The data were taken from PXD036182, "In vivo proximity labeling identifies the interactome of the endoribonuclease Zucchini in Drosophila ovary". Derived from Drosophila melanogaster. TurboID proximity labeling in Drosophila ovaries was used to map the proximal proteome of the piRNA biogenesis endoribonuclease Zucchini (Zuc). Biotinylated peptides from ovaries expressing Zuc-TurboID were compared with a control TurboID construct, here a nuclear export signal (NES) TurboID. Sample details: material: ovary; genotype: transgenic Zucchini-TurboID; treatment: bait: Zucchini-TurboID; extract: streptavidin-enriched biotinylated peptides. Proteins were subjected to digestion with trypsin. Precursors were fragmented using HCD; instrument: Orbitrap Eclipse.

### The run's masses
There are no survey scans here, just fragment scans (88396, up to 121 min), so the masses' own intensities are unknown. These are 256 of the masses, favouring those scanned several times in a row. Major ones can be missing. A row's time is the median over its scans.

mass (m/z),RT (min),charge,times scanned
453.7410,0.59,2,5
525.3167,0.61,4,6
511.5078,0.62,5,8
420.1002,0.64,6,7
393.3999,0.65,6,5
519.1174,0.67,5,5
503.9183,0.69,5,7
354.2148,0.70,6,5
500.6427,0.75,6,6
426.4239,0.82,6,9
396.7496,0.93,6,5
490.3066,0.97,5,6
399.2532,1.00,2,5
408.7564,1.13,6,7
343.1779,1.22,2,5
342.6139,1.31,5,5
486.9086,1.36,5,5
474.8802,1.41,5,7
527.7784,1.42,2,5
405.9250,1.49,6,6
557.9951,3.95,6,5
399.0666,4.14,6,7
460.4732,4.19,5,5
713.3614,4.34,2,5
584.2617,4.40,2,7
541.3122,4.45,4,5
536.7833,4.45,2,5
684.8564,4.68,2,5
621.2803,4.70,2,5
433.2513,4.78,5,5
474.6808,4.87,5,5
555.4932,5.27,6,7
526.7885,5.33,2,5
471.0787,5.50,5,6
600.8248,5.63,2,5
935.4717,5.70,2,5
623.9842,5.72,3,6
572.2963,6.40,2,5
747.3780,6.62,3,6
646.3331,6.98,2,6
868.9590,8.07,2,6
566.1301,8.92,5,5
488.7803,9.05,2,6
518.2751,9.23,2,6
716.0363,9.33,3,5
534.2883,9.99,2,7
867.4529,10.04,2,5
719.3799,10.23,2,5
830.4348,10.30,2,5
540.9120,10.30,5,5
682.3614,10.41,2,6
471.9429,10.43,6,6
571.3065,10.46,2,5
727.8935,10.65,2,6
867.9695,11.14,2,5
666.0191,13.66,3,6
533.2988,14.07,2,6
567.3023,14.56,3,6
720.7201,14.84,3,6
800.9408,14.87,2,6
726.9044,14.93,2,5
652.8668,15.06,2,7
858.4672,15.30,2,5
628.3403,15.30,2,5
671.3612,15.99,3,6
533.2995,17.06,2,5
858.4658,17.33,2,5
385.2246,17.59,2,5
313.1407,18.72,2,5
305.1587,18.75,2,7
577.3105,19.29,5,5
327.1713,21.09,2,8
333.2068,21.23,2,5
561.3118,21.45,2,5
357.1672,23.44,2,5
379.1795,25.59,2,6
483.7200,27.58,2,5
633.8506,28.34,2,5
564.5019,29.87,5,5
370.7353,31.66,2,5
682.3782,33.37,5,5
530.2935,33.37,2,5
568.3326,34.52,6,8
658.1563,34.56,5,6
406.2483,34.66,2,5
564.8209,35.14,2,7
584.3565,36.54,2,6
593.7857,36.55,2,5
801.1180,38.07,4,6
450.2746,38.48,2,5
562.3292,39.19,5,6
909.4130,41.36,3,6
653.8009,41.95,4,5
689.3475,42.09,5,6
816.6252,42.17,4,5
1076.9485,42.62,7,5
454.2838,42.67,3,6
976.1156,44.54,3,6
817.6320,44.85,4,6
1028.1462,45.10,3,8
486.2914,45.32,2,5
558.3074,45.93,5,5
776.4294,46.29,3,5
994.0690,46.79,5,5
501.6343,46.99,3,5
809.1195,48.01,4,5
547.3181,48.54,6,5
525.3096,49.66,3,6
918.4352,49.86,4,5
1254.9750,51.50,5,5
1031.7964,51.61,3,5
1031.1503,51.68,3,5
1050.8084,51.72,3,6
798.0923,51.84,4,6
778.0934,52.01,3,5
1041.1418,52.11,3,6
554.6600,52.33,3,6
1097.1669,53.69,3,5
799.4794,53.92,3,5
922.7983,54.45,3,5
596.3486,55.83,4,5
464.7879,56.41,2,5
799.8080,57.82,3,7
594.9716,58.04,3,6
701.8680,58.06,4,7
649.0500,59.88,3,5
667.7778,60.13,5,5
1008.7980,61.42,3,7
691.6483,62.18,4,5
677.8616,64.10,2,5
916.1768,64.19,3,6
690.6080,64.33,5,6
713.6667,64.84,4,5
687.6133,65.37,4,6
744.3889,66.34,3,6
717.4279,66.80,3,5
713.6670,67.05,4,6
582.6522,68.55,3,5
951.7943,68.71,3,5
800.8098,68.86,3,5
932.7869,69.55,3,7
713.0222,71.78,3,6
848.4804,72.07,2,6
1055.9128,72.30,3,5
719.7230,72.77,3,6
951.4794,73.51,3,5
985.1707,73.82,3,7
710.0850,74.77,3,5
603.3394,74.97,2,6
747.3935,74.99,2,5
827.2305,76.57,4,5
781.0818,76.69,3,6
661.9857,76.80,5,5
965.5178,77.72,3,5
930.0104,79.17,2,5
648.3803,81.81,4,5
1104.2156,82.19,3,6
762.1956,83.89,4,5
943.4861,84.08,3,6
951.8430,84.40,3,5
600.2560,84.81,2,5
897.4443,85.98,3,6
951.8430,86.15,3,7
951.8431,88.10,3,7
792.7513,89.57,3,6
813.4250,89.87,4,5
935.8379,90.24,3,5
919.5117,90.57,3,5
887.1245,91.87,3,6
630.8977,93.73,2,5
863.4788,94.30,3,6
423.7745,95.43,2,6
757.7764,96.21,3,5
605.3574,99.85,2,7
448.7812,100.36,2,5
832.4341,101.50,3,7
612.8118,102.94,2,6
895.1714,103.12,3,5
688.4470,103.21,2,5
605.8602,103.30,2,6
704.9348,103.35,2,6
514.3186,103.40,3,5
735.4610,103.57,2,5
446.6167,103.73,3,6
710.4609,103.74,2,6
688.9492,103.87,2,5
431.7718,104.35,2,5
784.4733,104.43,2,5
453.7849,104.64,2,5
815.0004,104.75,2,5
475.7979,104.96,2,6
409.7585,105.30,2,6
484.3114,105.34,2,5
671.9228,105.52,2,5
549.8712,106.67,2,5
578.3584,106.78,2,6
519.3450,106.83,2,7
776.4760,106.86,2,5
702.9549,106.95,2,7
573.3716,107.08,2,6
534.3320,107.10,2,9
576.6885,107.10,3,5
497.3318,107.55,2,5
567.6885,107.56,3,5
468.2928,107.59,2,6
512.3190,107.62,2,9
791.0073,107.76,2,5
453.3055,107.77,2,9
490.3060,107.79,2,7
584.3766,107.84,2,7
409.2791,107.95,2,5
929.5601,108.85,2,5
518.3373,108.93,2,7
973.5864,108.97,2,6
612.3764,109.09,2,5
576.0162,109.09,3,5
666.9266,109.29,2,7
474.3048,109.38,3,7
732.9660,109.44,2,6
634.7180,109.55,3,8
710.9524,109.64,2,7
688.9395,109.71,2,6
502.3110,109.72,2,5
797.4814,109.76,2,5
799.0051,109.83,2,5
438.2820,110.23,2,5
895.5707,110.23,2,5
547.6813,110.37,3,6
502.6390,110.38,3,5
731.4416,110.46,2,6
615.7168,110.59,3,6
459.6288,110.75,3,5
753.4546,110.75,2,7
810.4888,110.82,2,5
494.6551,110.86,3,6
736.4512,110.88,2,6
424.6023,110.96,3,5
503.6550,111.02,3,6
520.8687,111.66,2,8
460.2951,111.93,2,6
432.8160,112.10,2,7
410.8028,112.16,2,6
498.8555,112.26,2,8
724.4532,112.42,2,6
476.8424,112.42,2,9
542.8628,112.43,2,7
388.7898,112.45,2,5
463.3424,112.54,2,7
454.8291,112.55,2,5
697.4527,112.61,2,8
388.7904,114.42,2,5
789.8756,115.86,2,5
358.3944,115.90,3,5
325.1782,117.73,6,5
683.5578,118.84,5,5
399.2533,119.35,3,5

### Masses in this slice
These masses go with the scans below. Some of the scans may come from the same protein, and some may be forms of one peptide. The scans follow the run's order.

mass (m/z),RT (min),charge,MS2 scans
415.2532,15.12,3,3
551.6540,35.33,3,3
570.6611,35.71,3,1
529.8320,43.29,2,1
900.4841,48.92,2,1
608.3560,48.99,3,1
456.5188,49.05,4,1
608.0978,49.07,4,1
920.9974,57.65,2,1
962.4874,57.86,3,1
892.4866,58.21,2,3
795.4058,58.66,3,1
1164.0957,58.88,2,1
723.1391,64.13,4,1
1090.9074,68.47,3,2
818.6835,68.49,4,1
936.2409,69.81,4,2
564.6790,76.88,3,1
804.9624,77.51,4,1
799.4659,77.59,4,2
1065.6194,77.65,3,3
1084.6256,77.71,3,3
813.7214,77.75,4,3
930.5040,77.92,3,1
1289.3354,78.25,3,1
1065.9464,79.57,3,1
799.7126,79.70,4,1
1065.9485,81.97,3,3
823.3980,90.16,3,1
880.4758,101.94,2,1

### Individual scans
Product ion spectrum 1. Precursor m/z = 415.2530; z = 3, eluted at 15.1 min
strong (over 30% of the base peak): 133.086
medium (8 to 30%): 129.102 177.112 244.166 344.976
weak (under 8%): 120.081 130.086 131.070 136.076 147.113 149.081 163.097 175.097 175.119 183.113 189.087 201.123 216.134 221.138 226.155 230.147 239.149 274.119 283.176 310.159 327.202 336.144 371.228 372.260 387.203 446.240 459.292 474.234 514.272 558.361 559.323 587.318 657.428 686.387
Annotated peaks: y_1 +K = 147.113; y_2 +P = 244.166; y_3 +K = 372.260; y_4 +S = 459.292; y_4++ = 230.147; y_5 +V = 558.361; y_6 +V = 657.428; b_5 = 474.234; b_6 +L = 587.318; b_7 +V = 686.387; y_1-H2O = 129.102; y_1-NH3 = 130.086; y_2-H2O = 226.155; a_5 = 446.240; a_6 = 559.323
Possible sequences: {"VMSGVLVVSKPK": "likely, 75%"}

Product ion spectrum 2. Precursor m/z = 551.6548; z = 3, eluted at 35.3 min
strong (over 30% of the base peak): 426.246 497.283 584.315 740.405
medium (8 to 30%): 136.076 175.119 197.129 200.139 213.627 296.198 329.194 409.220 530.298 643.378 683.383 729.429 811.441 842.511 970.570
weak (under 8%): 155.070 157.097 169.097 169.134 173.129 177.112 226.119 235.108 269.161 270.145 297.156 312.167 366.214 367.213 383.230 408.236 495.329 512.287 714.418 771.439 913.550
Annotated peaks: y_1 +R = 175.119; y_3 +PG = 329.194; y_4 +P = 426.246; y_4++ = 213.627; y_5 +A = 497.283; y_6 +S = 584.315; y_7 +V = 683.383; y_8 +G = 740.405; y_9 +A = 811.441; b_2 +AK = 200.139; b_5 +PVV = 495.329; b_7 +SF = 729.429; b_8 +I = 842.511; b_9 +A = 913.550; b_10 +G = 970.570; y_3-NH3 = 312.167; y_4-H2O = 408.236; y_4-NH3 = 409.220; GV internal = 157.097; AP internal = 169.097; PV-CO internal = 169.134; PV internal = 197.129; SF internal = 235.108; PVV internal = 296.198; PVVS internal = 383.230; PVVSF internal = 530.298; PVVSFI internal = 643.378
Possible sequences: {"AKPVVSFIAGVSAPPGR": "near certain, 99%"}
Source protein: Succinate--CoA ligase [ADP/GDP-forming] subunit alpha, mitochondrial (Scsalpha1, Q94522)

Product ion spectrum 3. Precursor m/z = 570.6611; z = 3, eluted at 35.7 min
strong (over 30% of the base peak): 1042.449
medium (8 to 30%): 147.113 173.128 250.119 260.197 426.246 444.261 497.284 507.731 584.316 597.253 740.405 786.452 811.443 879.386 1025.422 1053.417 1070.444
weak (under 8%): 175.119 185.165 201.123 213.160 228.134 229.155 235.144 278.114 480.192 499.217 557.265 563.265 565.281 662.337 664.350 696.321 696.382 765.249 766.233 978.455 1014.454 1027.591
Annotated peaks: y_1 +R = 175.119; y_4 +PPG = 426.246; y_5 +A = 497.284; y_6 +S = 584.316; y_8 +GV = 740.405; y_9 +A = 811.443; b_7 = 786.452; b_10 +IAG = 1027.591; AGV internal = 228.134
Possible sequences: {"[Carbamidomethyl]-AKPVVSFIAGVSAPPGR": "toss-up, 45%", "AK[Carbamidomethyl]PVVSFIAGVSAPPGR": "long shot, 15%"}
Source protein: Succinate--CoA ligase [ADP/GDP-forming] subunit alpha, mitochondrial (Scsalpha1, Q94522), if the peptide is right

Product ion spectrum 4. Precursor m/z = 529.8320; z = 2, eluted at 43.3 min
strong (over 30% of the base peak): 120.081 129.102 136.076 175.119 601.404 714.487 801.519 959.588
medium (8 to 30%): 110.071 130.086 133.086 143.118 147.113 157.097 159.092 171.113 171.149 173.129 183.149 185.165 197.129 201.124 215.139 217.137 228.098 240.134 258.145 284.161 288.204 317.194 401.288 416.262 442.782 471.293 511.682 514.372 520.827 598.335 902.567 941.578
Annotated peaks: y_1 +R = 175.119; y_2 +I = 288.204; y_3 +L = 401.288; y_4 +I = 514.372; y_5 +S = 601.404; y_6 +L = 714.487; y_7 +S = 801.519; y_8 +T = 902.567; y_9 +G = 959.588; b_2 +VG = 157.097; b_3 +T = 258.145; y_8-H2O++ = 442.782; y_9-H2O = 941.578; y_9-H2O++ = 471.293; b_3-H2O = 240.134; a_2 = 129.102; p-H2O++ = 520.827; SL-CO internal = 173.129; SL internal = 201.124
Possible sequences: {"VGTSLSILIR": "near certain, 99%"}
Source protein: Cytochrome c oxidase subunit 1 (mt:CoI, P00399)

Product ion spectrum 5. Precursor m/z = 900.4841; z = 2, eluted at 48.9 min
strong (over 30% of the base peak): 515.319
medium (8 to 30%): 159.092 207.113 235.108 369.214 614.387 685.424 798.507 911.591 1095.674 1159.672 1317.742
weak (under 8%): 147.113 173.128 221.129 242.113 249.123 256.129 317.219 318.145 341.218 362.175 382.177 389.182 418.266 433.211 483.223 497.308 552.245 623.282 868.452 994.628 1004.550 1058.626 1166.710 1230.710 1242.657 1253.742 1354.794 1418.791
Annotated peaks: y_1 +K = 147.113; y_3 +GI = 317.219; y_4 +T = 418.266; y_5 +P = 515.319; y_6 +V = 614.387; y_7 +A = 685.424; y_8 +I = 798.507; y_9 +I = 911.591; y_10 +M[Oxidation] = 1058.626; y_11 +T = 1159.672; y_12 +A = 1230.710; y_13 +S = 1317.742; y_14 +T = 1418.791; b_2 +AY = 235.108; b_3 +F = 382.177; b_4 +T = 483.223; y_5-H2O = 497.308; y_10-CH4SO = 994.628; y_11-CH4SO = 1095.674; y_12-CH4SO = 1166.710; y_13-CH4SO = 1253.742; y_14-CH4SO = 1354.794; b_5-H2O = 552.245; b_6-H2O = 623.282; a_2 = 207.113; FT-CO internal = 221.129; FT internal = 249.123; PTG internal = 256.129; TM[Oxidation]I internal = 362.175; AVPT internal = 369.214; ATM[Oxidation]I internal = 433.211
Possible sequences: {"AYFTSATM[Oxidation]IIAVPTGIK": "near certain, 99%"}
Source protein: Cytochrome c oxidase subunit 1 (mt:CoI, P00399)

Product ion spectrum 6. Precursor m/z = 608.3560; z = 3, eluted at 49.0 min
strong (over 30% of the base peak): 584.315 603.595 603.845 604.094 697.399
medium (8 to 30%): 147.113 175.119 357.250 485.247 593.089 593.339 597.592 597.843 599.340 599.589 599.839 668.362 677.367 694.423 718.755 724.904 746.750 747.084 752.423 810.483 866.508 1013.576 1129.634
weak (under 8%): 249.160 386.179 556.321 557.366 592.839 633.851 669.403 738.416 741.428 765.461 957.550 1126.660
Annotated peaks: y_1 +K = 147.113; y_3 +PL = 357.250; y_5 +SL = 557.366; y_6 +H = 694.423; y_7 +A = 765.461; y_8 +T = 866.508; y_9 +F = 1013.576; y_10 +L = 1126.660; b_3 +RND = 386.179; b_4 +V = 485.247; b_5 +V = 584.315; b_6 +I = 697.399; b_7 +L = 810.483; b_8 +F = 957.550; b_10 +TA = 1129.634; b_11++ +H = 633.851; b_12++ +S = 677.367; b_10-H2O++ = 556.321; b_12-H2O++ = 668.362; b_13-H2O++ = 724.904; a_6 = 669.403
Possible sequences: {"RNDVVILFTAHSLPLK": "near certain, 99%"}
Source protein: Ferrochelatase, mitochondrial (FeCh, Q9V9S8)

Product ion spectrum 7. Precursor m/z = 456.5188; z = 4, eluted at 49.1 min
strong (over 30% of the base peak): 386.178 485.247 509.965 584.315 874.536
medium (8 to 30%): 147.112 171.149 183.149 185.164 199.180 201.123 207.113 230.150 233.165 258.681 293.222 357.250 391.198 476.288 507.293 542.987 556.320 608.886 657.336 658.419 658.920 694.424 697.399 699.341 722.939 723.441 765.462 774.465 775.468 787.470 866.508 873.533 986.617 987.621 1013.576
The same neutral mass as scan 6, in a different charge state and at about the same time. Recurring here: that scan's b_5, b_6, y_1, y_3, y_6, y_7, y_8 and y_9.
Annotated peaks: y_1 +K = 147.112; y_3 +PL = 357.250; y_6 +HSL = 694.424; y_7 +A = 765.462; y_8 +T = 866.508; y_9 +F = 1013.576; y_9++ = 507.293; y_15+++ = 556.320; b_3 +RND = 386.178; b_4 +V = 485.247; b_5 +V = 584.315; b_6 +I = 697.399; SL internal = 201.123
Possible sequences: {"RNDVVILFTAHSLPLK": "near certain, 99%"}
Source protein: Ferrochelatase, mitochondrial (FeCh, Q9V9S8)
Further peaks fit a co-eluting peptide: LKYALNGAEVTKIVMQRLVK/5 at m/z 455.67, with b_4 = 476.288; y_6 = 774.465; y_7 = 873.533; y_8 = 986.617

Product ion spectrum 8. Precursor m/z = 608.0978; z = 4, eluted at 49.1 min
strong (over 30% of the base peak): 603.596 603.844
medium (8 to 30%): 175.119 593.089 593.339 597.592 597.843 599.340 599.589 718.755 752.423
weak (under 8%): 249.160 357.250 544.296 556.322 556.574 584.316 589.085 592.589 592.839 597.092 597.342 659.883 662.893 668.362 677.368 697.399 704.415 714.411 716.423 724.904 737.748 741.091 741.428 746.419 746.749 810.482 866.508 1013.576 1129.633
Annotated peaks: y_3 +PLK = 357.250; y_8 = 866.508; y_9 +F = 1013.576; p-NH3++++ = 603.596; p-NH3++++ isotope = 603.844
Possible sequences: {"FVETKRN[Deamidated]DVVILFTAHSLPLK isolated at M+1": "long shot, 30%", "FVETKRNDVVILFTAHSLPLK isolated at M+2": "long shot, 5%"}
Source protein: Ferrochelatase, mitochondrial (FeCh, Q9V9S8), if the peptide is right

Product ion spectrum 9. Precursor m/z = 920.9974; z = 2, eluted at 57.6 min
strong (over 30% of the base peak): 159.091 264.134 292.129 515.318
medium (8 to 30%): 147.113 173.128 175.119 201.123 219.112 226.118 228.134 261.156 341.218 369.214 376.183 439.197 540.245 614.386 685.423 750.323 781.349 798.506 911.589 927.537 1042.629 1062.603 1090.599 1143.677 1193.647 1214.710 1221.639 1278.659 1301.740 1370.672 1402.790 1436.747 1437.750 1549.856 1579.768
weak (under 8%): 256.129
Against scan 5, this peptide measures about 41.03 Da heavier. Recurring here: scan 5's y_1, y_5, y_6, y_7, y_8 and y_9.
Annotated peaks: y_1 +K = 147.113; y_5 = 515.318; y_6 +V = 614.386; y_7 +A = 685.423; y_8 +I = 798.506; y_9 +I = 911.589; y_10 +M = 1042.629; y_11 +T = 1143.677; y_12 +A = 1214.710; y_13 +S = 1301.740; y_14 +T = 1402.790; y_15 +F = 1549.856; b_2 +[Carbamidomethyl]-AY = 292.129; b_3 +F = 439.197; b_4 +T = 540.245; b_7-H2O = 781.349; a_2 = 264.134; PTG internal = 256.129; AVPT internal = 369.214
Possible sequences: {"[Carbamidomethyl]-AYFTSATMIIAVPTGIK": "likely, 70%"}
Source protein: Cytochrome c oxidase subunit 1 (mt:CoI, P00399), if the peptide is right

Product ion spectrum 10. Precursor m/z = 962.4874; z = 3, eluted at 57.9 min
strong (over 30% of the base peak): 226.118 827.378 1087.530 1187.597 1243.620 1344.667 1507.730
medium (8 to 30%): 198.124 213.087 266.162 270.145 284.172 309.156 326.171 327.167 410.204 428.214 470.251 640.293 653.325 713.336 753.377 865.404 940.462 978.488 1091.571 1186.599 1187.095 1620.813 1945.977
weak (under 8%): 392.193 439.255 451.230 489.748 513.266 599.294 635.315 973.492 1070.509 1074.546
Annotated peaks: y_2 +HK = 284.172; y_3 +W = 470.251; y_4 +E = 599.294; y_5 +N = 713.336; y_6 +N = 827.378; y_8 +FI = 1087.530; y_9 +V = 1186.599; y_10 +G = 1243.620; y_11 +T = 1344.667; y_12 +Y = 1507.730; y_13 +L = 1620.813; y_16++ +PDI = 973.492; y_18++ +TT = 1074.546; y_20++ +PQ = 1187.095; b_5 = 513.266; b_18 = 1945.977; y_2-H2O = 266.162; y_8-NH3 = 1070.509; b_3-H2O = 270.145; PQ-CO internal = 198.124; PD internal = 213.087; PQ internal = 226.118; PQT-H2O internal = 309.156; PDI internal = 326.171; PQT internal = 327.167; PQTT internal = 428.214; PDIL internal = 439.255; PQPQ internal = 451.230; PQTTPD internal = 640.293; PQPQTT internal = 653.325; y_20++ isotope = 1187.597
Possible sequences: {"SSLPQPQTTPDILYTGVFINNEWHK": "near certain, 99%"}
Source protein: aldehyde dehydrogenase (NAD(+)) (Aldh, A9J7N9)

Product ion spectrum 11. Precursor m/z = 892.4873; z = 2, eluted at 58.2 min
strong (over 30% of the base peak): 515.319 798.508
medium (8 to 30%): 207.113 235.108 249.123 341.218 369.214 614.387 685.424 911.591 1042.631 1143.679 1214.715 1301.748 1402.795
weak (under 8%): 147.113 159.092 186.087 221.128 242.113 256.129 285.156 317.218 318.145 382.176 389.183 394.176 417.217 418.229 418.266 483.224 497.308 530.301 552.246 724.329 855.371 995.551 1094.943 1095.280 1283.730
Relative to scan 5, this peptide measures about 15.99 Da lighter. Recurring here: scan 5's y_1, y_3, y_4, y_5, y_6, y_7, y_8 and y_9. Shifted by that mass: scan 5's y_10 to 1042.631, y_11 to 1143.679, y_12 to 1214.715, y_13 to 1301.748, y_14 to 1402.795.
Annotated peaks: y_1 +K = 147.113; y_3 +GI = 317.218; y_4 +T = 418.266; y_5 +P = 515.319; y_6 +V = 614.387; y_7 +A = 685.424; y_8 +I = 798.508; y_9 +I = 911.591; y_10 +M = 1042.631; y_11 +T = 1143.679; y_12 +A = 1214.715; y_13 +S = 1301.748; y_14 +T = 1402.795; b_2 +AY = 235.108; b_3 +F = 382.176; b_4 +T = 483.224; y_5-H2O = 497.308; y_13-H2O = 1283.730; b_5-H2O = 552.246; b_7-H2O = 724.329; b_8-H2O = 855.371; a_2 = 207.113; FT-CO internal = 221.128; FT internal = 249.123; PTG internal = 256.129; AVPT internal = 369.214; ATMI internal = 417.217
Possible sequences: {"AYFTSATMIIAVPTGIK": "near certain, 99%"}
Source protein: Cytochrome c oxidase subunit 1 (mt:CoI, P00399)

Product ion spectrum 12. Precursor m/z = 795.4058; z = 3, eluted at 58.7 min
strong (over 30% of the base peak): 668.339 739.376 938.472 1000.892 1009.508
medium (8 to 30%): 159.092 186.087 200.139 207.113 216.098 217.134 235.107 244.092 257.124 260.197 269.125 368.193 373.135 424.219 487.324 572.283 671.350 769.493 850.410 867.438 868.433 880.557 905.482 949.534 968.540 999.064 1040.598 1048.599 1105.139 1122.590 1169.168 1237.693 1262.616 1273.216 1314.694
Annotated peaks: y_4 = 424.219; y_6 +PF = 668.339; y_7 +A = 739.376; y_8 +Q = 867.438; y_9 +A = 938.472; y_10 +A = 1009.508; y_11 +L = 1122.590; b_2 +[Carbamidomethyl]-AG = 186.087; b_5 +TVW = 572.283; b_6 +V = 671.350; b_11 = 1262.616; y_8-NH3 = 850.410; b_3-H2O = 269.125; b_4-H2O = 368.193; b_8-H2O = 868.433; NT internal = 216.098; W immonium = 159.092
Possible sequences: {"[Carbamidomethyl]-AGTVWVNTYNVLAAQAPFGGYK": "long shot, 35%"}
Source protein: a variant or close relative of aldehyde dehydrogenase (NAD(+)) (Aldh, A9J7N9), if the peptide is right

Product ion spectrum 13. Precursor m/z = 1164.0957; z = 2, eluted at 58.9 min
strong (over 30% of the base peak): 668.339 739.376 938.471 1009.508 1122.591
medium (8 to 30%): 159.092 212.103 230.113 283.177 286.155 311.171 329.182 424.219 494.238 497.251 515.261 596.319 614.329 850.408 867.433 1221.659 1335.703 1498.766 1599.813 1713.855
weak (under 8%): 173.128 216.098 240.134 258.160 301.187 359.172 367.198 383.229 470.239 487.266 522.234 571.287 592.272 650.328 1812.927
Annotated peaks: y_3 +GYK = 367.198; y_4 +G = 424.219; y_5 +F = 571.287; y_6 +P = 668.339; y_7 +A = 739.376; y_8 +Q = 867.433; y_9 +A = 938.471; y_10 +A = 1009.508; y_11 +L = 1122.591; y_12 +V = 1221.659; y_13 +N = 1335.703; y_14 +Y = 1498.766; y_15 +T = 1599.813; y_16 +N = 1713.855; y_17 +V = 1812.927; b_3 +AGT = 230.113; b_4 +V = 329.182; b_5 +W = 515.261; b_6 +V = 614.329; y_8-NH3 = 850.408; b_3-H2O = 212.103; b_4-H2O = 311.171; b_5-H2O = 497.251; b_6-H2O = 596.319; a_4 = 301.187; a_5 = 487.266; NT internal = 216.098; VW-CO internal = 258.160; VW internal = 286.155; PFGG internal = 359.172; PFGGY internal = 522.234; W immonium = 159.092
Possible sequences: {"AGTVWVNTYNVLAAQAPFGGYK": "near certain, 99%"}
Source protein: a variant or close relative of aldehyde dehydrogenase (NAD(+)) (Aldh, A9J7N9)

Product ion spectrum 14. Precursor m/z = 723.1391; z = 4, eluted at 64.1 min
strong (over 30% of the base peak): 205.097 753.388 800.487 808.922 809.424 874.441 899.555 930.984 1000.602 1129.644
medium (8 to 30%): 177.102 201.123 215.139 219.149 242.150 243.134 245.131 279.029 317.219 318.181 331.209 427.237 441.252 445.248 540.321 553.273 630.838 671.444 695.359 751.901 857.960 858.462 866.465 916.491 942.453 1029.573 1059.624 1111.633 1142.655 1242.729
Annotated peaks: y_3 +VGR = 331.209; y_11++ = 630.838; y_12++ +E = 695.359; y_13++ +L = 751.901; y_14++ +N = 808.922; y_15++ +M = 874.441; y_16++ +L = 930.984; b_8 = 916.491; b_9 +L = 1029.573; b_10 +L = 1142.655; SMLL internal = 445.248; y_14++ isotope = 809.424
Possible sequences: {"SKIQLQSMLLMNLESRPVVFEDVGR": "very likely, 90%"}
Source protein: Mitochondrial-processing peptidase subunit alpha (Mppa, Q7K3W2)
Further peaks fit a co-eluting peptide: GFLETVELQIGLK/2 at m/z 723.91, with b_2 = 205.097; y_3 = 317.219; b_3 = 318.181; y_6 = 671.444; y_7 = 800.487; y_8 = 899.555; y_9 = 1000.602; y_10 = 1129.644; y_11 = 1242.729

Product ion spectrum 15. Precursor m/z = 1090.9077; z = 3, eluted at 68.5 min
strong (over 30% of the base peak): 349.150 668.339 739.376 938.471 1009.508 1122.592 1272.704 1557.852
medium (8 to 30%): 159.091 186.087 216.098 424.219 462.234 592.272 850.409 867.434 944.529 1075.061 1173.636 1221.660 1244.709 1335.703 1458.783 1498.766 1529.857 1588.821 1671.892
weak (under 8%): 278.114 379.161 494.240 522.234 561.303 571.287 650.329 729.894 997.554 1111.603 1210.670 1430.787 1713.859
Compared with scan 13, this peptide measures about 943.52 Da heavier. Shared peaks include that scan's y_8, y_9, y_10, y_11, y_12, y_13, y_14 and y_16. Moved by the same mass: that scan's b_3 to 1173.636 (b_12 here), b_4 to 1272.704 (b_13 here), b_5 to 1458.783 (b_14 here), b_6 to 1557.852 (b_15 here).
Annotated peaks: y_4 = 424.219; y_5 +F = 571.287; y_6 +P = 668.339; y_7 +A = 739.376; y_8 +Q = 867.434; y_9 +A = 938.471; y_10 +A = 1009.508; y_11 +L = 1122.592; y_12 +V = 1221.660; y_13 +N = 1335.703; y_14 +Y = 1498.766; y_16 +NT = 1713.859; b_2 +AN = 186.087; b_3 +Y = 349.150; b_4 +I = 462.234; b_5 +V = 561.303; b_9 = 944.529; b_12 +AGT = 1173.636; b_13 +V = 1272.704; b_14 +W = 1458.783; b_14++ = 729.894; b_15 +V = 1557.852; b_16 +N = 1671.892; b_20++ = 1075.061; y_8-NH3 = 850.409; b_10-H2O = 997.554; a_13 = 1244.709; a_14 = 1430.787; a_15 = 1529.857; NT internal = 216.098; NY internal = 278.114; NTY internal = 379.161; PFGGY internal = 522.234; W immonium = 159.091
Possible sequences: {"ANYIVGGLRAGTVWVNTYNVLAAQAPFGGYK": "near certain, 99%"}
Source protein: a variant or close relative of aldehyde dehydrogenase (NAD(+)) (Aldh, A9J7N9)

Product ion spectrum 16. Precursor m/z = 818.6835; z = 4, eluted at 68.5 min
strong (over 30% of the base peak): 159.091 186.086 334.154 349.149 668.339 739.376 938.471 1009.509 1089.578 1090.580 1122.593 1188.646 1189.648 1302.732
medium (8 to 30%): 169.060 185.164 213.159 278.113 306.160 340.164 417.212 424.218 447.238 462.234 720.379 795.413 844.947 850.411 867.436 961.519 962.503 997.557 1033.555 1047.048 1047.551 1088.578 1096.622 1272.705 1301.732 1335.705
Annotated peaks: y_4 = 424.218; y_6 +PF = 668.339; y_7 +A = 739.376; y_8 +Q = 867.436; y_9 +A = 938.471; y_10 +A = 1009.509; y_11 +L = 1122.593; y_13 +NV = 1335.705; b_2 +AN = 186.086; b_3 +Y = 349.149; b_4 +I = 462.234; b_13 = 1272.705; y_8-NH3 = 850.411; b_2-NH3 = 169.060; b_10-H2O = 997.557; IV-CO internal = 185.164; IV internal = 213.159; NY internal = 278.113; W immonium = 159.091
Possible sequences: {"ANYIVGGLRAGTVWVNTYNVLAAQAPFGGYK isolated at M+1": "very likely, 90%"}
Source protein: a variant or close relative of aldehyde dehydrogenase (NAD(+)) (Aldh, A9J7N9)

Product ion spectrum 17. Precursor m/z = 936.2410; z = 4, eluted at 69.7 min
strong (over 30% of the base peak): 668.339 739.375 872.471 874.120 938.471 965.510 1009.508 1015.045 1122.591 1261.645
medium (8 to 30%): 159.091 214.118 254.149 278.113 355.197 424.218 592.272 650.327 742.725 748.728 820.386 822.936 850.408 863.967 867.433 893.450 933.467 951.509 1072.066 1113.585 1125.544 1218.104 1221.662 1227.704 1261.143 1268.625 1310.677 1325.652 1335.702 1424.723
Relative to scan 15, this peptide measures about 471.23 Da heavier. Recurring here: scan 15's y_6, y_7, y_8, y_9, y_10, y_11, y_12 and y_13. Shifted by that mass, divided by the ion's charge: scan 15's b_3 to 820.386 (b_7 here), b_4 to 933.467 (b_8 here), b_14++ to 965.510 (b_18++ here), b_20++ to 1310.677 (b_24++ here).
Annotated peaks: y_4 = 424.218; y_6 +PF = 668.339; y_7 +A = 739.375; y_8 +Q = 867.433; y_9 +A = 938.471; y_10 +A = 1009.508; y_11 +L = 1122.591; y_12 +V = 1221.662; y_13 +N = 1335.702; b_7 = 820.386; b_8 +I = 933.467; b_16++ = 822.936; b_17++ +V = 872.471; b_18++ +W = 965.510; b_19++ +V = 1015.045; b_20++ +N = 1072.066; b_21+++ +T = 748.728; b_23++ +YN = 1261.143; b_24++ +V = 1310.677; b_24+++ = 874.120; y_8-NH3 = 850.408; b_21-H2O++ = 1113.585; VN internal = 214.118; NY internal = 278.113; W immonium = 159.091; b_23++ isotope = 1261.645
Possible sequences: {"DLDKANYIVGGLRAGTVWVNTYNVLAAQAPFGGYK": "near certain, 99%"}
Source protein: a variant or close relative of aldehyde dehydrogenase (NAD(+)) (Aldh, A9J7N9)

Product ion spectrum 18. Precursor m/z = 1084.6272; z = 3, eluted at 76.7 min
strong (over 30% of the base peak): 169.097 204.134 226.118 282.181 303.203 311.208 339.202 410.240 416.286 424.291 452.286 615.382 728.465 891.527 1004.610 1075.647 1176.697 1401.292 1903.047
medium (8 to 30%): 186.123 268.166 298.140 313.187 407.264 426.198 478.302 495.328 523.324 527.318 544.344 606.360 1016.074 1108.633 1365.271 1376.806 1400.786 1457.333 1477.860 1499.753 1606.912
Annotated peaks: no ion series assigned
Possible sequences: unknown

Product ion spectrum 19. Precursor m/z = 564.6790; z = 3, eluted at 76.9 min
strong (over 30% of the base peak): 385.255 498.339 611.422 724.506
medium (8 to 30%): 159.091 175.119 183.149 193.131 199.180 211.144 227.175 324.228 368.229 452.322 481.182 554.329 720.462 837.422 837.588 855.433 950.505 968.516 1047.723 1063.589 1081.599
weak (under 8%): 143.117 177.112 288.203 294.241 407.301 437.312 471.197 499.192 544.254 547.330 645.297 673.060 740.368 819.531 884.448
Annotated peaks: y_1 +R = 175.119; y_2 +L = 288.203; y_3 +P = 385.255; y_3++ = 193.131; y_4 +I = 498.339; y_5 +I = 611.422; y_6 +L = 724.506; y_7 +L = 837.588; y_9 +PL = 1047.723; b_6 = 645.297; b_8 +PL = 855.433; b_9 +L = 968.516; b_10 +L = 1081.599; y_3-NH3 = 368.229; b_5-H2O = 499.192; b_8-H2O = 837.422; b_9-H2O = 950.505; b_10-H2O = 1063.589; PL-CO internal = 183.149; LL-CO internal = 199.180; PL internal = 211.144; LL internal = 227.175; PLL internal = 324.228; PLLL internal = 437.312; KPLL internal = 452.322; W immonium = 159.091
Possible sequences: {"EGGSWKPLLLIIPLR": "near certain, 99%"}
Source protein: Cysteine protease (Atg4a, Q9VPW2)

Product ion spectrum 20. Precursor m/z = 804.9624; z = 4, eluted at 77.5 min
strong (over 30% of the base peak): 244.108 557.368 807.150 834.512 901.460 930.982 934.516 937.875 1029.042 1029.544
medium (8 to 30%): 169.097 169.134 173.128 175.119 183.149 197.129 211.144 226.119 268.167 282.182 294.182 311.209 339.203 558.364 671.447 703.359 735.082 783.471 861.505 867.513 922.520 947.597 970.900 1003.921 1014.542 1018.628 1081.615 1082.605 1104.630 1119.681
Annotated peaks: y_5 = 558.364; y_6 +I = 671.447; y_7 +Y = 834.512; y_8 +L = 947.597; y_9 +A = 1018.628; y_10 +T = 1119.681; y_17++ = 934.516; y_20++ +VLK = 1104.630; y_26+++ = 922.520; b_3 +LGP = 268.167; b_4 +A = 339.203; a_4 = 311.209; GPA internal = 226.119; PAL internal = 282.182
Possible sequences: {"LGPALATGNTIVLKPAEQTSLTALYIAQLVK and a sodium ion in place of a proton (+21.982 Da), position not fixed by the fragments": "toss-up, 40%"}
Source protein: aldehyde dehydrogenase (NAD(+)) (Aldh, A9J7N9), if the peptide is right

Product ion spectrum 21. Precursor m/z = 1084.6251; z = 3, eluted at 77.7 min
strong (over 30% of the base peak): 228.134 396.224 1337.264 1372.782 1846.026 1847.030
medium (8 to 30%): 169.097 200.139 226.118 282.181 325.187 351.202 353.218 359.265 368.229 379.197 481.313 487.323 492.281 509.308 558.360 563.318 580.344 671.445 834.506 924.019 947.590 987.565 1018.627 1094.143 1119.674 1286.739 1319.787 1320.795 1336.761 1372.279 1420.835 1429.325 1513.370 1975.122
Annotated peaks: y_3 +LVK = 359.265; y_4 +Q = 487.323; y_5 +A = 558.360; y_6 +I = 671.445; y_7 +Y = 834.506; y_8 +L = 947.590; y_9 +A = 1018.627; y_10 +T = 1119.674; y_12 +SL = 1319.787; y_13 +T = 1420.835; y_17 = 1846.026; y_18++ +K = 987.565; y_25++ = 1336.761; y_26++ +A = 1372.279; b_2 +[Carbamidomethyl]-LG = 228.134; b_3 +P = 325.187; b_4 +A = 396.224; b_5 +L = 509.308; b_6 +A = 580.344; a_2 = 200.139; a_4 = 368.229; a_5 = 481.313; PA internal = 169.097; GPA internal = 226.118; PAL internal = 282.181; PALA internal = 353.218; y_12 isotope = 1320.795; y_25++ isotope = 1337.264; y_26++ isotope = 1372.782; y_17 isotope = 1847.030
Possible sequences: {"[Carbamidomethyl]-LGPALATGNTIVLKPAEQTSLTALYIAQLVK": "likely, 75%"}
Source protein: aldehyde dehydrogenase (NAD(+)) (Aldh, A9J7N9), if the peptide is right

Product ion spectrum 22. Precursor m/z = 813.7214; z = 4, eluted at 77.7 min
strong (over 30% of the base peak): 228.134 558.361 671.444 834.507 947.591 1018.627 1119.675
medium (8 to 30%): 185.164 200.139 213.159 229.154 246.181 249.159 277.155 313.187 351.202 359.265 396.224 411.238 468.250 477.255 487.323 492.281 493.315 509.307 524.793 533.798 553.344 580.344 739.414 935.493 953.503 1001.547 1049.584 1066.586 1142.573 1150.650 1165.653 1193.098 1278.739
Annotated peaks: y_2 +VK = 246.181; y_3 +L = 359.265; y_4 +Q = 487.323; y_5 +A = 558.361; y_6 +I = 671.444; y_7 +Y = 834.507; y_8 +L = 947.591; y_9 +A = 1018.627; y_10 +T = 1119.675; b_2 +[Carbamidomethyl]-LG = 228.134; b_4 +PA = 396.224; b_5 +L = 509.307; b_6 +A = 580.344; b_10 = 953.503; b_11 +I = 1066.586; b_12 +V = 1165.653; b_13 +L = 1278.739; y_2-NH3 = 229.154; b_10-H2O = 935.493; b_20-H2O++ = 1001.547; a_2 = 200.139; IV-CO internal = 185.164; IV internal = 213.159; LY-CO internal = 249.159; LY internal = 277.155; IAQ internal = 313.187
Possible sequences: {"[Carbamidomethyl]-LGPALATGNTIVLKPAEQTSLTALYIAQLVK": "likely, 75%"}
Source protein: aldehyde dehydrogenase (NAD(+)) (Aldh, A9J7N9), if the peptide is right

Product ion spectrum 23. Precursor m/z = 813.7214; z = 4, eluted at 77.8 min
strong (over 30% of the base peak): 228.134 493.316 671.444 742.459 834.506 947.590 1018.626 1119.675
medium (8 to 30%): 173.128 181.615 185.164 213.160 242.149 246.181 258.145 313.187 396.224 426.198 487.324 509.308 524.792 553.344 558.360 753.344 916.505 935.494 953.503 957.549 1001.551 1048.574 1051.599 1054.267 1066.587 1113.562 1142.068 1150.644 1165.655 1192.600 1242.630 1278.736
Annotated peaks: y_2 +VK = 246.181; y_4 +QL = 487.324; y_5 +A = 558.360; y_6 +I = 671.444; y_7 +Y = 834.506; y_8 +L = 947.590; y_9 +A = 1018.626; y_10 +T = 1119.675; b_2 +[Carbamidomethyl]-LG = 228.134; b_4 +PA = 396.224; b_5 +L = 509.308; b_10 = 953.503; b_11 +I = 1066.587; b_12 +V = 1165.655; b_13 +L = 1278.736; b_10-H2O = 935.494; b_11-H2O = 1048.574; b_20-H2O++ = 1001.551; IV-CO internal = 185.164; IV internal = 213.160; QL internal = 242.149; IAQ internal = 313.187; PAEQ internal = 426.198
Possible sequences: {"[Carbamidomethyl]-LGPALATGNTIVLKPAEQTSLTALYIAQLVK": "likely, 75%"}
Source protein: aldehyde dehydrogenase (NAD(+)) (Aldh, A9J7N9), if the peptide is right

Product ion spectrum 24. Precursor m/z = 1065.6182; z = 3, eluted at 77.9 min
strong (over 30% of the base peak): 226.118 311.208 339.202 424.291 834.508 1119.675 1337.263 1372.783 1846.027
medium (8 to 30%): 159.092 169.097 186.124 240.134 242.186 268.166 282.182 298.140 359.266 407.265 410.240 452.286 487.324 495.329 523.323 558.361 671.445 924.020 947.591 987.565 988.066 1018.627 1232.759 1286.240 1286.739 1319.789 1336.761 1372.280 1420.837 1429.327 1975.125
Annotated peaks: y_3 +LVK = 359.266; y_4 +Q = 487.324; y_5 +A = 558.361; y_6 +I = 671.445; y_7 +Y = 834.508; y_8 +L = 947.591; y_9 +A = 1018.627; y_10 +T = 1119.675; y_11 +L = 1232.759; y_12 +S = 1319.789; y_13 +T = 1420.837; y_17 = 1846.027; y_18++ +K = 987.565; y_24++ = 1286.240; y_25++ +T = 1336.761; y_26++ +A = 1372.280; b_3 +LGP = 268.166; b_4 +A = 339.202; b_5 +L = 452.286; b_6 +A = 523.323; a_4 = 311.208; a_5 = 424.291; a_6 = 495.329; PA internal = 169.097; GPA internal = 226.118; LK internal = 242.186; PAL internal = 282.182; PAE internal = 298.140; y_18++ isotope = 988.066; y_24++ isotope = 1286.739; y_25++ isotope = 1337.263; y_26++ isotope = 1372.783
Possible sequences: {"LGPALATGNTIVLKPAEQTSLTALYIAQLVK": "near certain, 99%"}
Source protein: aldehyde dehydrogenase (NAD(+)) (Aldh, A9J7N9)

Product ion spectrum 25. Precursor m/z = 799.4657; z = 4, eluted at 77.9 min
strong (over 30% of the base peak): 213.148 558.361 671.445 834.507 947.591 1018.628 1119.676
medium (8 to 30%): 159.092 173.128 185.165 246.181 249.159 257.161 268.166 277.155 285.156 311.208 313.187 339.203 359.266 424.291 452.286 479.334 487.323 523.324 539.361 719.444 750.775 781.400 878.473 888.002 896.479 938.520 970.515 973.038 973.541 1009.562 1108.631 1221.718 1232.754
The same neutral mass as scan 24, at another charge and at about the same time. The peaks in common include that scan's y_4, y_5, y_6, y_7, y_8, y_9, y_10 and y_11.
Annotated peaks: y_2 +VK = 246.181; y_3 +L = 359.266; y_4 +Q = 487.323; y_5 +A = 558.361; y_6 +I = 671.445; y_7 +Y = 834.507; y_8 +L = 947.591; y_9 +A = 1018.628; y_10 +T = 1119.676; y_11 +L = 1232.754; b_3 +LGP = 268.166; b_4 +A = 339.203; b_5 +L = 452.286; b_6 +A = 523.324; b_10 = 896.479; b_11 +I = 1009.562; b_12 +V = 1108.631; b_13 +L = 1221.718; b_18++ = 888.002; b_19++ +T = 938.520; b_10-H2O = 878.473; b_20-H2O++ = 973.038; b_20-NH3++ = 973.541; a_4 = 311.208; a_5 = 424.291; LY-CO internal = 249.159; LY internal = 277.155; IAQ internal = 313.187
Possible sequences: {"LGPALATGNTIVLKPAEQTSLTALYIAQLVK": "near certain, 99%"}
Source protein: aldehyde dehydrogenase (NAD(+)) (Aldh, A9J7N9)

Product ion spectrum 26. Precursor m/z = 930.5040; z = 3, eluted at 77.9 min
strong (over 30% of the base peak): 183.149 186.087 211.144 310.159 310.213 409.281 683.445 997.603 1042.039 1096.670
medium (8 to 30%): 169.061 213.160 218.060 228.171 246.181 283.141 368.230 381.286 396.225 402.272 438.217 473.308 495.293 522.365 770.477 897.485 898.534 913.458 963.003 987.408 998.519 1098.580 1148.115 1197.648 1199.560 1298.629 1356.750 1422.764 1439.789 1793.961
Annotated peaks: no ion series assigned
Possible sequences: no reliable match

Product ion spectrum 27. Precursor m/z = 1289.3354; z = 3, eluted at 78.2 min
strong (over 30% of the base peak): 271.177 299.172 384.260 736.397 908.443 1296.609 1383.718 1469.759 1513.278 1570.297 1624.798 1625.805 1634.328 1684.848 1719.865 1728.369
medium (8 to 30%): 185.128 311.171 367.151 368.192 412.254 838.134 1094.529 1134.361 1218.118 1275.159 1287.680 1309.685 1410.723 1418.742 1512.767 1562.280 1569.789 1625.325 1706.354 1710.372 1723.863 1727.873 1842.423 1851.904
Annotated peaks: no ion series assigned
Possible sequences: unassigned

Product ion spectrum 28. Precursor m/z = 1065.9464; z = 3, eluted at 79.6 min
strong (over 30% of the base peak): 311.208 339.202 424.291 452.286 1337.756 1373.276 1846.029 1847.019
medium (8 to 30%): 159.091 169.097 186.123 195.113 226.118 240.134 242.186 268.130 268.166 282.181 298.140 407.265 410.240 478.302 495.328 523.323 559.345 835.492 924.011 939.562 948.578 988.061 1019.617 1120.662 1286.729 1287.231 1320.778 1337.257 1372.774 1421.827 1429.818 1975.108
Relative to scan 25, this peptide measures about 0.98 Da heavier. The peaks in common include that scan's b_3, b_4, b_5 and b_6. Moved by the same mass: that scan's y_5 to 559.345, y_7 to 835.492, y_8 to 948.578, y_9 to 1019.617, y_10 to 1120.662.
Annotated peaks: y_5 = 559.345; y_7 +YI = 835.492; y_8 +L = 948.578; y_9 +A = 1019.617; y_10 +T = 1120.662; y_12 +SL = 1320.778; y_13 +T = 1421.827; y_17 = 1847.019; y_17++ = 924.011; y_18 +K = 1975.108; y_18++ = 988.061; y_24++ = 1286.729; y_25++ +T = 1337.257; y_26++ +A = 1372.774; b_3 +LGP = 268.166; b_4 +A = 339.202; b_5 +L = 452.286; b_6 +A = 523.323; a_4 = 311.208; a_5 = 424.291; a_6 = 495.328; PA internal = 169.097; GPA internal = 226.118; LK internal = 242.186; PAL internal = 282.181; PAE internal = 298.140; y_24++ isotope = 1287.231; y_25++ isotope = 1337.756; y_26++ isotope = 1373.276
Possible sequences: {"LGPALATGNTIVLKPAEQTSLTALYIAQ[Deamidated]LVK": "very likely, 85%"}
Source protein: aldehyde dehydrogenase (NAD(+)) (Aldh, A9J7N9)

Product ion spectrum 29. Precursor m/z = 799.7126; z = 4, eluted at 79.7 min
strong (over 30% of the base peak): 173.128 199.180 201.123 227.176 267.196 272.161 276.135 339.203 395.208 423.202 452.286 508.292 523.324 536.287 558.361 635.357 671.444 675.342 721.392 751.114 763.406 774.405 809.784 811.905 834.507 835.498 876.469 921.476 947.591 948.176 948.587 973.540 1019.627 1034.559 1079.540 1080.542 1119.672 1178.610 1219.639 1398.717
Annotated peaks: y_5 = 558.361; y_6 +I = 671.444; y_7 +Y = 834.507; y_8 +L = 947.591; y_10 +TA = 1119.672; b_4 = 339.203; b_5 +L = 452.286; b_6 +A = 523.324; b_20-H2O++ = 973.540; y_8 isotope = 948.587
Possible sequences: {"LGPALATGN[Deamidated]TIVLKPAEQTSLTALYIAQLVK": "toss-up, 40%", "LGPALATGNTIVLKPAEQ[Deamidated]TSLTALYIAQLVK": "long shot, 35%"}
Source protein: aldehyde dehydrogenase (NAD(+)) (Aldh, A9J7N9), if the peptide is right

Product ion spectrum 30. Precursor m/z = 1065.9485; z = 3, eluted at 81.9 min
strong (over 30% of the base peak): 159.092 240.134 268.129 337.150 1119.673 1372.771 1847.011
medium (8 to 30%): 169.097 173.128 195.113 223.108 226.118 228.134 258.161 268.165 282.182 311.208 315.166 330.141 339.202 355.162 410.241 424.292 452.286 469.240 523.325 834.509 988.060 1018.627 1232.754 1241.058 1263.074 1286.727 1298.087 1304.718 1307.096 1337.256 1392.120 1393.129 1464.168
The same precursor as scan 28, but 2 min later. A modification may sit on another residue here, which would move the fragments between the two sites. Shared peaks include scan 28's b_4, b_5, b_6, y_17, y_18++, y_24++, y_25++ and y_26++.
Annotated peaks: y_7 = 834.509; y_9 +AL = 1018.627; y_10 +T = 1119.673; y_11 +L = 1232.754; y_17 = 1847.011; y_18++ +K = 988.060; y_24++ = 1286.727; y_25++ +T = 1337.256; y_26++ +A = 1372.771; b_3 +LGP = 268.165; b_4 +A = 339.202; b_5 +L = 452.286; b_6 +A = 523.325; a_4 = 311.208; a_5 = 424.292; GPA internal = 226.118; PAL internal = 282.182
Possible sequences: {"LGPALATGNTIVLKPAEQ[Deamidated]TSLTALYIAQLVK": "very likely, 85%"}
Source protein: aldehyde dehydrogenase (NAD(+)) (Aldh, A9J7N9)

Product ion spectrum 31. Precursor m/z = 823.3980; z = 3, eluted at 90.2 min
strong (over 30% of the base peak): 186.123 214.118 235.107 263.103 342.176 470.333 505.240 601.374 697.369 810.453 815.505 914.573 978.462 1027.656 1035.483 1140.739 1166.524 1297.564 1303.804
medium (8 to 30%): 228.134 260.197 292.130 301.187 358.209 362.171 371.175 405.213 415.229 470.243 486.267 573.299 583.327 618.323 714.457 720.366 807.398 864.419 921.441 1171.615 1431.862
Annotated peaks: y_3 +PGK = 301.187; y_4 +G = 358.209; y_5 +G = 415.229; y_6 +A = 486.267; y_7 +S = 573.299; y_8 +F = 720.366; y_9 +S = 807.398; y_10 +G = 864.419; y_11 +G = 921.441; y_12 +G = 978.462; y_13 +G = 1035.483; y_14 +M = 1166.524; y_15 +M = 1297.564; b_2 +DF = 263.103; b_3 +V = 362.171; b_10 = 1171.615; y_2-H2O = 186.123; a_2 = 235.107; GSF internal = 292.130; PLC[Carbamidomethyl] internal = 371.175; VPLC[Carbamidomethyl] internal = 470.243; PLC[Carbamidomethyl]VL internal = 583.327; PLC[Carbamidomethyl]VLN internal = 697.369
Possible sequences: {"DFVPLC[Carbamidomethyl]VLNIMMGGGGSFSAGGPGK": "near certain, 99%"}
Source protein: Mitochondrial-processing peptidase subunit alpha (Mppa, Q7K3W2)
Further peaks fit a co-eluting peptide: NVQYILVTLMPILK/2 at m/z 822.99, with b_2 = 214.118; y_2 = 260.197; b_3 = 342.176; y_4 = 470.333; b_4 = 505.240; y_5 = 601.374; b_5 = 618.323; y_6 = 714.457; y_7 = 815.505; y_8 = 914.573; y_9 = 1027.656; y_10 = 1140.739; y_11 = 1303.804; y_12 = 1431.862

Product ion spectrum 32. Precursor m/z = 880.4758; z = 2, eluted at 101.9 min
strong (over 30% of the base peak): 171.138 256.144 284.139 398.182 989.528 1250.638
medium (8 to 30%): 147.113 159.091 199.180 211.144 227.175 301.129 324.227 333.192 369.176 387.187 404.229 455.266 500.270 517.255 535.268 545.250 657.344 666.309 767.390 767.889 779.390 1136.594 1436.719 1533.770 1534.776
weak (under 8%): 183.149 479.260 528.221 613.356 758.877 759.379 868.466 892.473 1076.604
Annotated peaks: y_1 +K = 147.113; y_2 +W = 333.192; y_3 +A = 404.229; y_4 +M = 535.268; y_5 +M = 666.309; y_6 +L = 779.390; y_7 +I = 892.473; y_8 +P = 989.528; y_9 +F = 1136.594; y_10 +N = 1250.638; y_11 +W = 1436.719; y_12 +P = 1533.770; y_12++ = 767.390; b_2 +II = 227.175; b_3 +P = 324.227; b_7 = 868.466; y_4-H2O = 517.255; y_12-NH3++ = 758.877; a_2 = 199.180; IP-CO internal = 183.149; IP internal = 211.144; PW-CO internal = 256.144; PW internal = 284.139; WN internal = 301.129; PWN internal = 398.182; PILM internal = 455.266; PWNF internal = 545.250; PILMMA internal = 657.344; W immonium = 159.091; y_12-NH3++ isotope = 759.379; y_12++ isotope = 767.889; y_12 isotope = 1534.776
Possible sequences: {"IIPWNFPILMMAWK": "near certain, 99%"}
Source protein: aldehyde dehydrogenase (NAD(+)) (Aldh, A9J7N9)

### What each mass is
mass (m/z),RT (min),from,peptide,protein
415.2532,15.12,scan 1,VMSGVLVVSKPK (uncertain),-
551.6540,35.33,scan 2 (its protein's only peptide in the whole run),AKPVVSFIAGVSAPPGR,Scsalpha1 (rests on one peptide)
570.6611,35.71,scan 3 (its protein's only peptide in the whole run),[Carbamidomethyl]-AKPVVSFIAGVSAPPGR (only a guess),"Scsalpha1, if the peptide is right (rests on one peptide)"
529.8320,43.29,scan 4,VGTSLSILIR,mt:CoI
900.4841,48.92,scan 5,AYFTSATM[Oxidation]IIAVPTGIK,mt:CoI
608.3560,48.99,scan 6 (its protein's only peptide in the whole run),RNDVVILFTAHSLPLK,FeCh (rests on one peptide)
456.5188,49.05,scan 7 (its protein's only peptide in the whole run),RNDVVILFTAHSLPLK,FeCh (rests on one peptide)
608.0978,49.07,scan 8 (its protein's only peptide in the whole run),FVETKRN[Deamidated]DVVILFTAHSLPLK isolated at M+1 (only a guess),"FeCh, if the peptide is right (rests on one peptide)"
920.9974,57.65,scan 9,[Carbamidomethyl]-AYFTSATMIIAVPTGIK (uncertain),"mt:CoI, if the peptide is right"
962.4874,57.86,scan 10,SSLPQPQTTPDILYTGVFINNEWHK,Aldh
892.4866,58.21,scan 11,AYFTSATMIIAVPTGIK,mt:CoI
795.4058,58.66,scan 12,[Carbamidomethyl]-AGTVWVNTYNVLAAQAPFGGYK (only a guess),"a variant or close relative of Aldh, if the peptide is right"
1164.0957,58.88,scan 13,AGTVWVNTYNVLAAQAPFGGYK,a variant or close relative of Aldh
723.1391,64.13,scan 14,SKIQLQSMLLMNLESRPVVFEDVGR,Mppa
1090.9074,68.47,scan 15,ANYIVGGLRAGTVWVNTYNVLAAQAPFGGYK,a variant or close relative of Aldh
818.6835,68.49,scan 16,ANYIVGGLRAGTVWVNTYNVLAAQAPFGGYK isolated at M+1,a variant or close relative of Aldh
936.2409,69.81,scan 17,DLDKANYIVGGLRAGTVWVNTYNVLAAQAPFGGYK,a variant or close relative of Aldh
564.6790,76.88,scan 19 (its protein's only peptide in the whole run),EGGSWKPLLLIIPLR,Atg4a (rests on one peptide)
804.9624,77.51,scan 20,LGPALATGNTIVLKPAEQTSLTALYIAQLVK with a sodium ion in place of a proton (+21.982 Da) (unlocalised) (only a guess),"Aldh, if the peptide is right"
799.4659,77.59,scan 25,LGPALATGNTIVLKPAEQTSLTALYIAQLVK,Aldh
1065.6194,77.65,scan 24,LGPALATGNTIVLKPAEQTSLTALYIAQLVK,Aldh
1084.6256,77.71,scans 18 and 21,[Carbamidomethyl]-LGPALATGNTIVLKPAEQTSLTALYIAQLVK (uncertain),"Aldh, if the peptide is right"
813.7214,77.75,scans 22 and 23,[Carbamidomethyl]-LGPALATGNTIVLKPAEQTSLTALYIAQLVK (uncertain),"Aldh, if the peptide is right"
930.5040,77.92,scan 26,unassigned,-
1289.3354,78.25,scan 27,unassigned,-
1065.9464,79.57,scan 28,LGPALATGNTIVLKPAEQTSLTALYIAQ[Deamidated]LVK,Aldh
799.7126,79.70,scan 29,LGPALATGN[Deamidated]TIVLKPAEQTSLTALYIAQLVK (only a guess),"Aldh, if the peptide is right"
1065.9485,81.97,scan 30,LGPALATGNTIVLKPAEQ[Deamidated]TSLTALYIAQLVK,Aldh
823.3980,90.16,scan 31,DFVPLC[Carbamidomethyl]VLNIMMGGGGSFSAGGPGK,Mppa
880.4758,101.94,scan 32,IIPWNFPILMMAWK,Aldh

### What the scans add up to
- Scans 4, 5 and 11: 2 peptides of Cytochrome c oxidase subunit 1 (mt:CoI, P00399). These scans cover residues 27-36 and 301-317 of its 511 residues. Scan 9 may belong here too.
- Scans 10, 13, 15, 16, 17, 24, 25, 28, 30 and 32: 6 peptides of aldehyde dehydrogenase (NAD(+)) (Aldh, A9J7N9) or of its close relatives. Scans 12, 20, 21, 22, 23 and 29 may belong here too.
- Scans 14 and 31: 2 peptides of Mitochondrial-processing peptidase subunit alpha (Mppa, Q7K3W2). These scans cover residues 363-387 and 457-481 of its 556 residues.